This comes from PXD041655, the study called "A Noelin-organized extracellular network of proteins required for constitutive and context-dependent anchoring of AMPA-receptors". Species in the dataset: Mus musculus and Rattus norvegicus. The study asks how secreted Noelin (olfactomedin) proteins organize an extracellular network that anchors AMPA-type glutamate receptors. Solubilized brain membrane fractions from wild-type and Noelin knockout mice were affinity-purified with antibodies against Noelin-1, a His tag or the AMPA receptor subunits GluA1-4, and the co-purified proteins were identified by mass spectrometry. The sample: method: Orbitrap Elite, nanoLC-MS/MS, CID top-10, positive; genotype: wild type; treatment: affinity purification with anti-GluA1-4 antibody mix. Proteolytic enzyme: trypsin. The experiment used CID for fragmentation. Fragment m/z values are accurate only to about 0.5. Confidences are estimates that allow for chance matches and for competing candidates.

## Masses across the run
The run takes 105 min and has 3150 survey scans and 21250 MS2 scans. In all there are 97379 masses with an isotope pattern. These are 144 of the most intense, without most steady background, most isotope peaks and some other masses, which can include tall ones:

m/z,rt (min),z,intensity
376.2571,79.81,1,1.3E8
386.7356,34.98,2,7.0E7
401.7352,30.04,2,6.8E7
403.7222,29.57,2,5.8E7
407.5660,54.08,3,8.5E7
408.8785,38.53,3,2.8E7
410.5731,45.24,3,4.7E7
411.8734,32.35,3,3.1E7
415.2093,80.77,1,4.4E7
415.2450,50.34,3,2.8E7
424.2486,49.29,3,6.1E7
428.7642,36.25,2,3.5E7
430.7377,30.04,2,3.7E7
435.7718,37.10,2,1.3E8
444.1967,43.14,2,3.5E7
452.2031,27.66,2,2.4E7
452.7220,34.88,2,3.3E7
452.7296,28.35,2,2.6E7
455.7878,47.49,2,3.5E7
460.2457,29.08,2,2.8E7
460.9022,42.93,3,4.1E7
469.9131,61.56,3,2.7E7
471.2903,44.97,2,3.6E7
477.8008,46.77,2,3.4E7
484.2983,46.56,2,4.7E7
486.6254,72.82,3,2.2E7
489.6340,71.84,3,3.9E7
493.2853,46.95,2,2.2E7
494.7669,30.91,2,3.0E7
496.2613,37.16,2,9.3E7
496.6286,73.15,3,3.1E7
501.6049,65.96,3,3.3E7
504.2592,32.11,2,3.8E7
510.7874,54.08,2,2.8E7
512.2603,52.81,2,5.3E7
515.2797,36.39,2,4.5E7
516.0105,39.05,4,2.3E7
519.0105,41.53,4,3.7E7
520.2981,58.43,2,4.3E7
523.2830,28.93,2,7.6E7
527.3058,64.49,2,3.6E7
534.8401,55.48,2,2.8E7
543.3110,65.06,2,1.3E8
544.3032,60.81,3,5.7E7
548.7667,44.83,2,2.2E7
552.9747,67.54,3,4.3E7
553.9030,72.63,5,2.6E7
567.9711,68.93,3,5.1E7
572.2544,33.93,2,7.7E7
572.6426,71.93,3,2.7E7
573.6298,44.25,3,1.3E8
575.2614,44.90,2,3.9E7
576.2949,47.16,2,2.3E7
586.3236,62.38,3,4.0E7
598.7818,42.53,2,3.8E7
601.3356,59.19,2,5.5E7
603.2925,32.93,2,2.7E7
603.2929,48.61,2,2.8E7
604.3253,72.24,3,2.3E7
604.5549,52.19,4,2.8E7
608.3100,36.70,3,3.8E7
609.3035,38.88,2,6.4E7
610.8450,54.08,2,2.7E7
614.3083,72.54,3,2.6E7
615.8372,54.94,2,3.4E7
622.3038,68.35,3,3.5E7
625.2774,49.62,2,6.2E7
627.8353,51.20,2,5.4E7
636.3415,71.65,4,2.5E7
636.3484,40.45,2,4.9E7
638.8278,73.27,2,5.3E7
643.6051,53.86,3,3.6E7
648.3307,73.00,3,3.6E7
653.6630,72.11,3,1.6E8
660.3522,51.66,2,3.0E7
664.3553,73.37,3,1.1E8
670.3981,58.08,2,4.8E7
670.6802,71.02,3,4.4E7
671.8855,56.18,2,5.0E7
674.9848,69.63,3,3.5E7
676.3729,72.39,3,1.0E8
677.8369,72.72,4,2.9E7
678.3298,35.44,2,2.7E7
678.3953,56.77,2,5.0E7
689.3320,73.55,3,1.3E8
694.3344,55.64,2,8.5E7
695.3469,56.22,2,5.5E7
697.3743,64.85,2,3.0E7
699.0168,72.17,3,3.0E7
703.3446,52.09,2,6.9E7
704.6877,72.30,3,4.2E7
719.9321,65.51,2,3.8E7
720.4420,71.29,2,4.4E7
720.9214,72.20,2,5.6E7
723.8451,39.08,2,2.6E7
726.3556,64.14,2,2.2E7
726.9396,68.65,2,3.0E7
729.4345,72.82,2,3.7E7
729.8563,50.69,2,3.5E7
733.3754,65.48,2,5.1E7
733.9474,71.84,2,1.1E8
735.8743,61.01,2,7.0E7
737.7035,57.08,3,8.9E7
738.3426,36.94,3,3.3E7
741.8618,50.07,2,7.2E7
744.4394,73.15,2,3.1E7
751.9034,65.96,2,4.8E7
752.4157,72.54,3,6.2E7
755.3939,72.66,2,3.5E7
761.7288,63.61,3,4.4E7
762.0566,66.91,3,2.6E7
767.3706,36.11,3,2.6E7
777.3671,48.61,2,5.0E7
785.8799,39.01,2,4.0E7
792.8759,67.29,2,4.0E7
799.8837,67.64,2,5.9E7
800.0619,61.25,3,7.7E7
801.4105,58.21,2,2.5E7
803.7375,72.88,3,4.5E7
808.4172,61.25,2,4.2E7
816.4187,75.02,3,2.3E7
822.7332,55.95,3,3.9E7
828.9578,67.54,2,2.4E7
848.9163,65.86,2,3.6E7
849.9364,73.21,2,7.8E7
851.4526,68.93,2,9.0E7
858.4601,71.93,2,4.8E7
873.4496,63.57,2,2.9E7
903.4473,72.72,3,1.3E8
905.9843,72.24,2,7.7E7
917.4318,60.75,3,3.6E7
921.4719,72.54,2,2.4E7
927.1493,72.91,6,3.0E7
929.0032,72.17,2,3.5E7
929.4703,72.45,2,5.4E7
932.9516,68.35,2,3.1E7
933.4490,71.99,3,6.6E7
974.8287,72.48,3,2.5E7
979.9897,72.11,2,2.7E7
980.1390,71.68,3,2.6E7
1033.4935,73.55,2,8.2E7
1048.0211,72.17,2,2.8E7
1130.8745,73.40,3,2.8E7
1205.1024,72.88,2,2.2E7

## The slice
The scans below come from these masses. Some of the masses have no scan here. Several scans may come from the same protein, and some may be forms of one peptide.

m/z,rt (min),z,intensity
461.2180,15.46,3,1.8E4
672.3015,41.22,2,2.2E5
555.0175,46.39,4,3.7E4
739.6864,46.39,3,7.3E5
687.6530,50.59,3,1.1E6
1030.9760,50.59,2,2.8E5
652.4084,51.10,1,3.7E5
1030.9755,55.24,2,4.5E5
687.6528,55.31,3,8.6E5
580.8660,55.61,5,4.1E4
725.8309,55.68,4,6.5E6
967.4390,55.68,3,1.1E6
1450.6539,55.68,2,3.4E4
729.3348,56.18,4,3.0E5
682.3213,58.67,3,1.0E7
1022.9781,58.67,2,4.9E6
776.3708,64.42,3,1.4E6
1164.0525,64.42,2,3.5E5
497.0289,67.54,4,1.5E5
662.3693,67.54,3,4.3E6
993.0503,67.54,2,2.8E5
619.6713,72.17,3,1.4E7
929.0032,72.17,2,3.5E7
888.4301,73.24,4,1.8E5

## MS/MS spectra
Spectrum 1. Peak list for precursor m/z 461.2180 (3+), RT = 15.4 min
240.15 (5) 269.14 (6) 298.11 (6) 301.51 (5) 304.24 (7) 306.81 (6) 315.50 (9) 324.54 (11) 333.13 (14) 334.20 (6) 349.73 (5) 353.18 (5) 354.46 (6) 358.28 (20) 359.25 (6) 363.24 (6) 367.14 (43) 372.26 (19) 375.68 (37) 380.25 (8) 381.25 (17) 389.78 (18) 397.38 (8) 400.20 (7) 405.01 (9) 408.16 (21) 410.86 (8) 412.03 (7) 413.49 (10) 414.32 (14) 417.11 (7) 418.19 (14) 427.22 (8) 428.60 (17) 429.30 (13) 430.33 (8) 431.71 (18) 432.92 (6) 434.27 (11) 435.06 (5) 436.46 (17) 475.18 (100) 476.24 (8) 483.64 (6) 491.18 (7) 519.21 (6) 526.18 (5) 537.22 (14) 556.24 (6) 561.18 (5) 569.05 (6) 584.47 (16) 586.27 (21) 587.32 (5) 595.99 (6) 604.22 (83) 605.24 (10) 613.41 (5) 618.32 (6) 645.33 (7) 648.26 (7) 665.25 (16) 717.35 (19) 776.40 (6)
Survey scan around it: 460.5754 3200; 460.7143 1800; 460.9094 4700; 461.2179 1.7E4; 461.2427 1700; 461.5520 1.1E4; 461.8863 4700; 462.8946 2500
Candidate: K[+27.9949]NHEQLEGNER
Confidence: 55%
Runners-up: [+27.9949]-KNHEQLEGNER 35%
These differ only in where the modification sits.
What each peak is (top candidate):
y2 304.24
b5(2+) 333.13
a3 380.25
b6(2+) 389.78
y3-H2O 400.20
b3 408.16
y7-H2O(2+) 414.32
y3 418.19
y4 475.18
y4 13C 476.24
b4-H2O 519.21
b4 537.22
y9(2+) 556.24
y5 or b10(2+) 604.22
y10(2+) 613.41
b5 665.25
y6 717.35

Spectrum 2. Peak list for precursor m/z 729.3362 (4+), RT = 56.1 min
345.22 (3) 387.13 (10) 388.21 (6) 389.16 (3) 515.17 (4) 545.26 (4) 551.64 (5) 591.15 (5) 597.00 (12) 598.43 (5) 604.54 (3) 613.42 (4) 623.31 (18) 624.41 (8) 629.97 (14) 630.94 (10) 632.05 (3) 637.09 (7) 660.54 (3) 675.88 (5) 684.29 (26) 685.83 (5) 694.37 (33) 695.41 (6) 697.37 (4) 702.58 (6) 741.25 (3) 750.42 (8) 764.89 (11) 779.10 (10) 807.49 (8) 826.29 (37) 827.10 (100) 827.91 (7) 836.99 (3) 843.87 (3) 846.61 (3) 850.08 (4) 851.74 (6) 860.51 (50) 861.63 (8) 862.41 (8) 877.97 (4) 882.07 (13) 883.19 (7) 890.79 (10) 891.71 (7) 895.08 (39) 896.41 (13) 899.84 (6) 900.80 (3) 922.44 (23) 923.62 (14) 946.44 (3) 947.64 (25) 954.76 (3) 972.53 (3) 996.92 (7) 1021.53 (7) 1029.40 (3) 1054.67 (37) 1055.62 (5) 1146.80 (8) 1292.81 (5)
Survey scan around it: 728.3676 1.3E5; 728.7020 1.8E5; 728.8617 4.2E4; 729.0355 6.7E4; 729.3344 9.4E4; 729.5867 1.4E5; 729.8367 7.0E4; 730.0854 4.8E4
Candidate: NHEQLEGNERYEGYC[+71.0371]VDLAYEIAK
Confidence: 90%
What each peak is:
y10(2+) 598.43
y5 623.31
y5 13C 624.41
b11(2+) 685.83
y6 694.37
y6 13C 695.41
b12(2+) 750.42
b13(2+) 779.10
y7 807.49
b14(2+) 860.51
y8 or b8 922.44
b15(2+) 947.64
y9 1021.53
b17(2+) 1054.67

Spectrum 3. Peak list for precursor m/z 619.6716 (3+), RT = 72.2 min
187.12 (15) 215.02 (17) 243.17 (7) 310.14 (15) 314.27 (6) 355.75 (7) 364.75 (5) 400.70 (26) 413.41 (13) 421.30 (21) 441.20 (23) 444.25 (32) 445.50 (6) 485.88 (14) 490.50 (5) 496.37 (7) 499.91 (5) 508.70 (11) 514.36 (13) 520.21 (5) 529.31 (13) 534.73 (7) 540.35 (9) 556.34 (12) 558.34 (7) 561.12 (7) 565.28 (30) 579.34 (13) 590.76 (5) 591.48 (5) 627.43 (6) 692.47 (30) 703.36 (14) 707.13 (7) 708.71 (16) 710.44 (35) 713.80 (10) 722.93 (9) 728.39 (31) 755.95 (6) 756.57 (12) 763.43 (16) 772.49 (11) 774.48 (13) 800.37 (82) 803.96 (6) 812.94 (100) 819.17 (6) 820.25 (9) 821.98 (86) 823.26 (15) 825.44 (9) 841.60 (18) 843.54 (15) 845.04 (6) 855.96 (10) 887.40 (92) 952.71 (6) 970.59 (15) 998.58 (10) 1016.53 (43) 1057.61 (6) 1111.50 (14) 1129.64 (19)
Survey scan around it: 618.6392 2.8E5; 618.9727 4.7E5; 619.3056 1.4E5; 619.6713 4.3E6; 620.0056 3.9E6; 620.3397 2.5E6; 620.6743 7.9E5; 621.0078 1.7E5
Candidate: TIVVTTILESPYVMYK
Confidence: 99%
What each peak is:
a2 187.12
b2 215.02
y2 310.14
b3 314.27
b7(2+) 364.75
y6(2+) 400.70
b8(2+) 421.30
y3 441.20
y7(2+) 444.25
b9(2+) 485.88
b5-H2O 496.37
y8(2+) 508.70
b5 514.36
b10-H2O(2+) 520.21
b10(2+) 529.31
y4 540.35
y9-H2O(2+) 556.34
y9(2+) 565.28
y5 703.36
b7-H2O 710.44
y12-H2O(2+) 713.80
y12(2+) 722.93
b7 728.39
y13-H2O(2+) 763.43
y13(2+) 772.49
b14(2+) 774.48
y6 800.37
y14-H2O(2+) 812.94
y14(2+) 821.98
b8 841.60
b15(2+) 855.96
y7 887.40
b9 970.59
y8 1016.53
b10 1057.61
y9-H2O 1111.50
y9 1129.64

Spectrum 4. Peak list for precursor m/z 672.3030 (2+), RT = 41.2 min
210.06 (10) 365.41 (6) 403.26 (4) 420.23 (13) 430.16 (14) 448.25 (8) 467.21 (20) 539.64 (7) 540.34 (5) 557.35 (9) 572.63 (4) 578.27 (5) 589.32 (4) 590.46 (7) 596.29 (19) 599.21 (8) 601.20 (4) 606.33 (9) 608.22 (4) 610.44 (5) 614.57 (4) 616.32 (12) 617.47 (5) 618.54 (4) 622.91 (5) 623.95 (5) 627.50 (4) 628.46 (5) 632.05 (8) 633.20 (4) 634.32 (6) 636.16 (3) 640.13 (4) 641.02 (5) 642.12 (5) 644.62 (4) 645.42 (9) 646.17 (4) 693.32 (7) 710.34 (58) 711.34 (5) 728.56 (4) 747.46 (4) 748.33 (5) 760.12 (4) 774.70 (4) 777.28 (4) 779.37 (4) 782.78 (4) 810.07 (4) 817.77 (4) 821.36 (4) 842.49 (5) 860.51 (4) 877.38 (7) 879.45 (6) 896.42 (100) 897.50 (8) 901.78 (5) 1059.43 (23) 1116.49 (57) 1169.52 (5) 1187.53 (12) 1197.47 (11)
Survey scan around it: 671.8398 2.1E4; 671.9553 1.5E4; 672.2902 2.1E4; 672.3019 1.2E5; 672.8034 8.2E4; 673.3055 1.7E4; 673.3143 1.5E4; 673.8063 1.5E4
Candidate: K[+27.9949]AGYWNEYER
Confidence: 55%
Runners-up: [+27.9949]-KAGYWNEYER 35%
These differ only in where the modification sits.
What each peak is (top candidate):
b2-H2O 210.06
a4 420.23
b4-H2O 430.16
b4 448.25
y3 467.21
y4-H2O 578.27
y4 596.29
a5 606.33
b5-H2O 616.32
b5-H2O 13C 617.47
b5 634.32
y5-NH3 693.32
y5 710.34
y5 13C 711.34
b6 748.33
b7 877.38
y6-NH3 879.45
y6 896.42
y6 13C 897.50
y7 1059.43
y8 1116.49
y9 1187.53

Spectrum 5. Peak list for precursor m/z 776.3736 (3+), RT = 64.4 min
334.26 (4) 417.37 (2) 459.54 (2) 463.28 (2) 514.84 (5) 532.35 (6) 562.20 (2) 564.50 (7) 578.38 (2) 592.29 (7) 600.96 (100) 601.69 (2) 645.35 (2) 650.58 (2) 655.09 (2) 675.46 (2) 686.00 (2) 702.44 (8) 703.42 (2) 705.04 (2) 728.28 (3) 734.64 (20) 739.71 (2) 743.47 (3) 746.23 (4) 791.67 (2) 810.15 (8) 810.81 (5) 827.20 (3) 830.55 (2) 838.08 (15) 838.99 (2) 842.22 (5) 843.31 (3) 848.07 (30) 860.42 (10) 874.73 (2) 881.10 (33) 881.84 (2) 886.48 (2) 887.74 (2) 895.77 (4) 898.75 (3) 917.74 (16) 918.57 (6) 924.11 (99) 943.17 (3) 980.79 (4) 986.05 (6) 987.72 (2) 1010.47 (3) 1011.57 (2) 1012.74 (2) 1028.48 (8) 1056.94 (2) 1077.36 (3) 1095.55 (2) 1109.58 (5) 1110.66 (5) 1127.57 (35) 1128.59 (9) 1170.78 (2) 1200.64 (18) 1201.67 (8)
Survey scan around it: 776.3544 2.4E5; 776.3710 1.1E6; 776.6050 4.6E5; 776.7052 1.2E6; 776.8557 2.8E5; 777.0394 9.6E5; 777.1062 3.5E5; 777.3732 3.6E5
Candidate: GSAGDC[+71.0371]LANPAVPWSQGIDIER
Confidence: 65%
What each peak is:
y3 417.37
b11(2+) 514.84
y4 532.35
b6 562.20
b12(2+) 564.50
y10(2+) 600.96
y5 645.35
y11(2+) 650.58
b7 675.46
y6 702.44
y6 13C 703.42
b8-H2O 728.28
y13(2+) 734.64
b8 746.23
y15(2+) 827.20
y7 830.55
b9 860.42
b11-H2O 1010.47
b11-H2O 13C 1011.57
b11 1028.48
b12-H2O 1109.58
b12 1127.57
b12 13C 1128.59
y10 1200.64
y10 13C 1201.67

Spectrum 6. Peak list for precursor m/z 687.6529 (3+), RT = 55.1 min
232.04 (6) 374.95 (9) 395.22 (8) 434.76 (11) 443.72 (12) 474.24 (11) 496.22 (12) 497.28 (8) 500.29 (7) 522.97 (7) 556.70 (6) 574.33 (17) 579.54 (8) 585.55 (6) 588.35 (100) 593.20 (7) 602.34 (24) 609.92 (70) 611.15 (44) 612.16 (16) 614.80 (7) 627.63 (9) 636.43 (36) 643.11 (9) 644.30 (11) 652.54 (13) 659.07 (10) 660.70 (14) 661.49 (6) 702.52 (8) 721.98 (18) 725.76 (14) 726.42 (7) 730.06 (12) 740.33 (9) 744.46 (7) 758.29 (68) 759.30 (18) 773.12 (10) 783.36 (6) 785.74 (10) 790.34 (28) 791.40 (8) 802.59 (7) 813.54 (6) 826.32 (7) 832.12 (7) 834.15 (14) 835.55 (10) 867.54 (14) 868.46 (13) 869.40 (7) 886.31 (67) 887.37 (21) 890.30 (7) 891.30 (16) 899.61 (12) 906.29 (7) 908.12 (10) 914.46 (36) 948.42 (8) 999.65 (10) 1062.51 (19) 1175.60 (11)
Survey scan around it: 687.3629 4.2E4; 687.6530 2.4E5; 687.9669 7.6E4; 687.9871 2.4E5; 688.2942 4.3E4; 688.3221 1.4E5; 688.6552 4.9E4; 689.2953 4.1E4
Candidate: M[+15.9949]VQVQGMTGNIQFDTYGR
Confidence: 98%
What each peak is:
y2 232.04
b3 374.95
y3 395.22
y7(2+) 443.72
b4 474.24
y4 496.22
y8(2+) 500.29
b11(2+) 588.35
y5-H2O 593.20
b5 602.34
y11(2+) 636.43
b12(2+) 652.54
b13(2+) 725.76
y6-H2O 740.33
y6 758.29
y6 13C 759.30
b14(2+) 783.36
b7 790.34
b7 13C 791.40
b15(2+) 834.15
y7 886.31
y7 13C 887.37
b8 891.30
b16-H2O(2+) 906.29
y16(2+) 908.12
b9 948.42
y8 999.65
b10 1062.51
b11 1175.60

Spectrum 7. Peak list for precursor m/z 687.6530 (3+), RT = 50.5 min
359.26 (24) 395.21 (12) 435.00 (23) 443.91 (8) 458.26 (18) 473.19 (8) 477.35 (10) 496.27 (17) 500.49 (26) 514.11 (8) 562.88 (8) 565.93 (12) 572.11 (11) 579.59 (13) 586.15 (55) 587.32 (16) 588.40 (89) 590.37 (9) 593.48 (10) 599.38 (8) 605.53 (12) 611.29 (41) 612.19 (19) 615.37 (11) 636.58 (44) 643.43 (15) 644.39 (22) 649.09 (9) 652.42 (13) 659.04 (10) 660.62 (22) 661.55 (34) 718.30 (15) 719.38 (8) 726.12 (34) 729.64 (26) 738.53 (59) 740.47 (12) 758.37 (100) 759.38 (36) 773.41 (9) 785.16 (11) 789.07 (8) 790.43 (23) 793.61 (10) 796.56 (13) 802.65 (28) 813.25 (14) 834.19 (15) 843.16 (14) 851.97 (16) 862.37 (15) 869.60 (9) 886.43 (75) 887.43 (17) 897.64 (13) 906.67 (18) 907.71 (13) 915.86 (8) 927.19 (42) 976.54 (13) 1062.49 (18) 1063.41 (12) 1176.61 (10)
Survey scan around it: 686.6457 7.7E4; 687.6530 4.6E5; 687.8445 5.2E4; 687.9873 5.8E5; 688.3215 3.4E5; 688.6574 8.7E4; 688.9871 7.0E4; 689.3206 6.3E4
The same precursor as scan 6, but 5 min earlier. A modification may sit on another residue here, which would move the fragments between the two sites. The peaks in common include scan 6's b15(2+), y3, y4, y6, y7, y7(2+), y8(2+) and y11(2+).
Candidate: MVQVQGM[+15.9949]TGNIQFDTYGR
Confidence: 99%
What each peak is:
b3 359.26
y3 395.21
y7(2+) 443.91
b4 458.26
y4 496.27
y8(2+) 500.49
y10(2+) 586.15
b11(2+) 588.40
y5 611.29
y5 13C 612.19
a6 615.37
y11(2+) 636.58
b6 or b12-H2O(2+) 643.43
b12(2+) 652.42
b13(2+) 726.12
y13(2+) 738.53
y6 758.37
y6 13C 759.38
b7 790.43
y14(2+) 802.65
b15(2+) 834.19
y15(2+) 851.97
y7 886.43
y7 13C 887.43
y16(2+) or b16(2+) 915.86
b10 1062.49
b10 13C 1063.41

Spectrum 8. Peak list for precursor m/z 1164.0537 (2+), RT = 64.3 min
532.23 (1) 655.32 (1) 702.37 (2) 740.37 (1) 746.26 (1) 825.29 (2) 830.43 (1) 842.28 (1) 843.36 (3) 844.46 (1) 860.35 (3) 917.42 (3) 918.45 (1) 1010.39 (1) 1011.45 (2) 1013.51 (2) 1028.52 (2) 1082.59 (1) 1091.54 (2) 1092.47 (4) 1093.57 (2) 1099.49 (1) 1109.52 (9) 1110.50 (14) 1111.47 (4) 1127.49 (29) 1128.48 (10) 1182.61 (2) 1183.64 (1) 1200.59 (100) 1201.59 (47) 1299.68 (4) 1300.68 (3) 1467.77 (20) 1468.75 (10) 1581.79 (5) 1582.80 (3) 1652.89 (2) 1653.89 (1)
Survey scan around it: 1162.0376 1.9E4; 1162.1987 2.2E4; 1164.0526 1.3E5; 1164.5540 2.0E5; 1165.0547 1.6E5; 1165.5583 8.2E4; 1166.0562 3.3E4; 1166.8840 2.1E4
Candidate: GSAGDC[+71.0371]LANPAVPWSQGIDIER
Confidence: 35%
What each peak is:
y4 532.23
y6 702.37
b8 746.26
y7 830.43
b9-NH3 843.36
b9-NH3 13C 844.46
b9 860.35
y8 917.42
y8 13C 918.45
b11-H2O 1010.39
b11-NH3 1011.45
y20(2+) 1092.47
b12-H2O 1109.52
b12-NH3 1110.50
b12-NH3 13C 1111.47
b12 1127.49
b12 13C 1128.48
y10-H2O 1182.61
y10 1200.59
y10 13C 1201.59
y11 1299.68
y11 13C 1300.68
y13 1467.77
y13 13C 1468.75
y14 1581.79
y14 13C 1582.80

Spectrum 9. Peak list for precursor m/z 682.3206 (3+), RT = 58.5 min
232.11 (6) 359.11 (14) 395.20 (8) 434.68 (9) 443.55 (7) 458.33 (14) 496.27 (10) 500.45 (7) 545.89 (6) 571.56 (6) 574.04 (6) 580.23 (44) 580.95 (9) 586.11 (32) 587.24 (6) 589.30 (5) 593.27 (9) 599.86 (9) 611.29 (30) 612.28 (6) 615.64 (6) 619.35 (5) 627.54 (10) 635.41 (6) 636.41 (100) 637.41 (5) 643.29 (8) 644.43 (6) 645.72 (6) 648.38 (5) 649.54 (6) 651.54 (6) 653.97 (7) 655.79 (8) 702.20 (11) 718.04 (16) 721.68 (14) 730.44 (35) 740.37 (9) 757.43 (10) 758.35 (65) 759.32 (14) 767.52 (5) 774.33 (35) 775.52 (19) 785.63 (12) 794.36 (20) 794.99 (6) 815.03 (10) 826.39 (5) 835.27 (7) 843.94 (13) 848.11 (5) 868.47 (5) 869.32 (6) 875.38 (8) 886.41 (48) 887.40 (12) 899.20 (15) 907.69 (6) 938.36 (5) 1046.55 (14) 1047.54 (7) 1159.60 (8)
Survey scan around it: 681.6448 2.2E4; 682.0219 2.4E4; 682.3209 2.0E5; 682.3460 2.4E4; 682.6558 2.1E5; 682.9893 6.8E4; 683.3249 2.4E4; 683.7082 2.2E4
Compared with scan 6, this peptide measures about 16.00 Da lighter. The peaks in common include that scan's y2, y3, y4, y6, y7 and y11(2+). Moved by the same mass: scan 6's b3 to 359.11, b4 to 458.33, b7 to 774.33, b8 to 875.38, b10 to 1046.55.
Candidate: MVQVQGMTGNIQFDTYGR
Confidence: 99%
What each peak is:
y2 232.11
b3 359.11
y3 395.20
b4 458.33
y4 496.27
b11(2+) 580.23
y10(2+) 586.11
y5-H2O 593.27
y5 611.29
y5 13C 612.28
y11-H2O(2+) 627.54
b12-H2O(2+) 635.41
y11(2+) 636.41
b6 643.29
y12(2+) 702.20
b13(2+) 718.04
y13(2+) 730.44
y6-H2O 740.37
b7-NH3 757.43
y6 758.35
y6 13C 759.32
b7 774.33
y14(2+) 794.36
y15(2+) 843.94
y7-H2O 868.47
y7-NH3 869.32
b8 875.38
y7 886.41
y7 13C 887.40
b10 1046.55
b10 13C 1047.54
b11 1159.60

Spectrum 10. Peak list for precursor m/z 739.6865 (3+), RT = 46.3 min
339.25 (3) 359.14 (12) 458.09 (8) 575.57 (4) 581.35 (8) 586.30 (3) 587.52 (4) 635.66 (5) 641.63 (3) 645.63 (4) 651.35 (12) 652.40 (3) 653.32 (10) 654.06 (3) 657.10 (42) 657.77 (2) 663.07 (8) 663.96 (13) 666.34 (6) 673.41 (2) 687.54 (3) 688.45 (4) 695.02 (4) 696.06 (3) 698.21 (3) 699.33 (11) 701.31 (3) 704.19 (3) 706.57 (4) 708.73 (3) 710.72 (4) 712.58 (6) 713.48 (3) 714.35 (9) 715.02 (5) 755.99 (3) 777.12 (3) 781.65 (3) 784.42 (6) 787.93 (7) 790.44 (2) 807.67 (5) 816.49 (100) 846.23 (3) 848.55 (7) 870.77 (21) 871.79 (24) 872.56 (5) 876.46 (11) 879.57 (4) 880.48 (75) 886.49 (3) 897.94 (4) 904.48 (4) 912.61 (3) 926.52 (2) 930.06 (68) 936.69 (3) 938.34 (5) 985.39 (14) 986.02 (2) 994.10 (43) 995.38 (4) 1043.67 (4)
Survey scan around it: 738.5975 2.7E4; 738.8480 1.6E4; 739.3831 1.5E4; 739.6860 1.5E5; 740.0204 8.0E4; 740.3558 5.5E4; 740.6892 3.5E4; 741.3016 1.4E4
Compared with scan 7, the neutral mass is about 156.10 Da heavier. Shared peaks include scan 7's b3 and b7. Moved by the same mass, divided by the ion's charge: scan 7's y10(2+) to 663.96 (y11(2+) here), y11(2+) to 714.35 (y12(2+) here), y13(2+) to 816.49 (y14(2+) here), y14(2+) to 880.48 (y15(2+) here), y15(2+) to 930.06 (y16(2+) here).
Candidate: MVQVQGM[+15.9949]TGNIQFDTYGRR
Confidence: 99%
What each peak is:
b3 359.14
b5 586.30
y11(2+) 663.96
y12(2+) 714.35
y13(2+) 787.93
b7 790.44
y14(2+) 816.49
y15-H2O(2+) or y15-NH3(2+) 871.79
y15(2+) 880.48
y16(2+) 930.06
y17-H2O(2+) or y17-NH3(2+) 985.39
y17(2+) 994.10
y18(2+) 1043.67

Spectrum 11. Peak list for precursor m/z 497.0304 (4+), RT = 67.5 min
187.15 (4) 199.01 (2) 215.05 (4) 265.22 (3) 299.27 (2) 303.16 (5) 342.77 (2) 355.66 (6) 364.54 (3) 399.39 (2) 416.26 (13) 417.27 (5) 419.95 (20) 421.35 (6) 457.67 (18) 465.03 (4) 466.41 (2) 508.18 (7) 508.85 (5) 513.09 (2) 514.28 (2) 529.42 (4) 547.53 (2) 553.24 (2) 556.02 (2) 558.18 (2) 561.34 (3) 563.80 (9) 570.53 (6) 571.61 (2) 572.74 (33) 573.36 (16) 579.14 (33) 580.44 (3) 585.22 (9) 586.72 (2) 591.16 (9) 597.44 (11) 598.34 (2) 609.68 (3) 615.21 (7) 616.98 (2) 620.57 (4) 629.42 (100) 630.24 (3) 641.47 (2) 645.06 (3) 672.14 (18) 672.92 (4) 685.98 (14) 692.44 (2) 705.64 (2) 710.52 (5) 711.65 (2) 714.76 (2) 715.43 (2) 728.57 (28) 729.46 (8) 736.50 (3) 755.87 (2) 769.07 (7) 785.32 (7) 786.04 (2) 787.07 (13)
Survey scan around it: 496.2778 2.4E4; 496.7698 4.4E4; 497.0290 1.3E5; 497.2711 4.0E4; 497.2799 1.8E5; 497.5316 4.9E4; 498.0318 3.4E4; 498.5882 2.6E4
Against scan 3, this peptide measures about 128.10 Da heavier. Recurring here: that scan's b2 and b7. Moved by the same mass, divided by the ion's charge: that scan's y8(2+) to 572.74 (y9(2+) here), y9(2+) to 629.42 (y10(2+) here), y12(2+) to 787.07 (y13(2+) here).
Candidate: TIVVTTILESPYVMYKK
Confidence: 99%
What each peak is:
a2 187.15
b2 215.05
y6(2+) 416.26
y10(3+) 419.95
y11(3+) 457.67
y9-H2O(2+) 563.80
y9(2+) 572.74
y15-H2O(3+) 585.22
y15(3+) 591.16
b6-H2O 597.44
b6-H2O 13C 598.34
y10(2+) 629.42
y11(2+) 685.98
b7 728.57
b7 13C 729.46
y12(2+) 736.50
y13(2+) 787.07

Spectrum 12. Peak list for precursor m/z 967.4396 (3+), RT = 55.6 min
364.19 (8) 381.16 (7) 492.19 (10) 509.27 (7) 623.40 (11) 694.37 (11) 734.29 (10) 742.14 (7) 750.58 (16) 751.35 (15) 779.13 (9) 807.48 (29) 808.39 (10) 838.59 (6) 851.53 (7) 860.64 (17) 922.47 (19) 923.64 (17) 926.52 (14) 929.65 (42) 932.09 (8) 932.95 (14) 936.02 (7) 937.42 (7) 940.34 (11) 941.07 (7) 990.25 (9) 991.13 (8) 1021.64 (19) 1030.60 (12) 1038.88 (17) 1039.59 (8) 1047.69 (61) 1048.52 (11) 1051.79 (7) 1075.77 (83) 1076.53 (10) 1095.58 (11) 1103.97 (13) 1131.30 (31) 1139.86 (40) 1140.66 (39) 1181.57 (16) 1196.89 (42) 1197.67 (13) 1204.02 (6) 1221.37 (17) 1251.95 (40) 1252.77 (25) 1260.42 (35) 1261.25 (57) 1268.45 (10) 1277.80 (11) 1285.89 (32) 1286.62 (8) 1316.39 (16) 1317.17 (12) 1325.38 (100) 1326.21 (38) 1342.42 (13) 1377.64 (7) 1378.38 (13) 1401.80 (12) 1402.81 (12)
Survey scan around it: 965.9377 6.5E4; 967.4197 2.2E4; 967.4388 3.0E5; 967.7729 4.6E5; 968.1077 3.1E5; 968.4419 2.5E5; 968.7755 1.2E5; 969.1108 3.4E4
Compared with scan 2, this peptide measures about 14.02 Da lighter. The peaks in common include scan 2's b12(2+), b13(2+), b14(2+), y5, y6, y7 and y9. Moved by the same mass, divided by the ion's charge: that scan's b15(2+) to 940.34, b17(2+) to 1047.69.
Candidate: NHEQLEGNERYEGYC[+57.0215]VDLAYEIAK
Confidence: 99%
What each peak is:
b3-NH3 364.19
b3 381.16
b4-NH3 492.19
b4 509.27
y5 623.40
y6 694.37
b6-NH3 734.29
b12(2+) 750.58
b13(2+) 779.13
y7 807.48
y14-H2O(2+) 838.59
b14(2+) 860.64
y8 922.47
y23(3+) 929.65
b15(2+) 940.34
y16(2+) or b16(2+) 990.25
y9 1021.64
b17(2+) 1047.69
y18(2+) 1075.77
b18(2+) 1103.97
b19(2+) or y19(2+) 1139.86
y10 1181.57
y20(2+) 1196.89
b20(2+) 1221.37
y21(2+) 1260.42
b21(2+) 1285.89
y22(2+) 1325.38
b22(2+) 1342.42
b23(2+) 1377.64
y12 1401.80
y12 13C 1402.81

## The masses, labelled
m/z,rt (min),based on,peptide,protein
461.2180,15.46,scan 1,K[+27.9949]NHEQLEGNER (site uncertain),Gria3
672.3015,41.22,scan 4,K[+27.9949]AGYWNEYER (site uncertain),Gria3
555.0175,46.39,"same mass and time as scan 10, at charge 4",MVQVQGM[+15.9949]TGNIQFDTYGRR,Gria3
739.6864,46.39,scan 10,MVQVQGM[+15.9949]TGNIQFDTYGRR,Gria3
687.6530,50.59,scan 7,MVQVQGM[+15.9949]TGNIQFDTYGR,Gria3
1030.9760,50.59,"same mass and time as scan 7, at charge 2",MVQVQGM[+15.9949]TGNIQFDTYGR,Gria3
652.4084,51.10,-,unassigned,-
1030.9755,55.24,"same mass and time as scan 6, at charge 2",M[+15.9949]VQVQGMTGNIQFDTYGR,Gria3
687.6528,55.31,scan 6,M[+15.9949]VQVQGMTGNIQFDTYGR,Gria3
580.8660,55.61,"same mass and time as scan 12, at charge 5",NHEQLEGNERYEGYC[+57.0215]VDLAYEIAK,Gria3
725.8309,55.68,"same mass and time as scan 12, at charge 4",NHEQLEGNERYEGYC[+57.0215]VDLAYEIAK,Gria3
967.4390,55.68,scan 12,NHEQLEGNERYEGYC[+57.0215]VDLAYEIAK,Gria3
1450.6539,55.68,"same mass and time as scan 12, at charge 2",NHEQLEGNERYEGYC[+57.0215]VDLAYEIAK,Gria3
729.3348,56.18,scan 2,NHEQLEGNERYEGYC[+71.0371]VDLAYEIAK,Gria3
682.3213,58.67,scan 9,MVQVQGMTGNIQFDTYGR,Gria3
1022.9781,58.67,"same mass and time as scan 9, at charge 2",MVQVQGMTGNIQFDTYGR,Gria3
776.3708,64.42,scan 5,GSAGDC[+71.0371]LANPAVPWSQGIDIER (uncertain),"Gria3, if the peptide is right"
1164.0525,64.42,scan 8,GSAGDC[+71.0371]LANPAVPWSQGIDIER (only a guess),"Gria3, if the peptide is right"
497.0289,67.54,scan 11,TIVVTTILESPYVMYKK,Gria3
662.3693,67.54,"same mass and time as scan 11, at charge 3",TIVVTTILESPYVMYKK,Gria3
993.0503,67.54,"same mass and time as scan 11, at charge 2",TIVVTTILESPYVMYKK,Gria3
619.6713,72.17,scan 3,TIVVTTILESPYVMYK,Gria3
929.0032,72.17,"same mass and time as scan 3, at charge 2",TIVVTTILESPYVMYK,Gria3
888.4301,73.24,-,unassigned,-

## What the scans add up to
- Scans 1, 2, 3, 4, 6, 7, 9, 10, 11 and 12: 7 peptides of Glutamate receptor 3 (Gria3, Q9Z2W9). These scans cover residues 354-372, 389-398 and 418-458 of its 888 residues. Scans 5 and 8 may belong here too.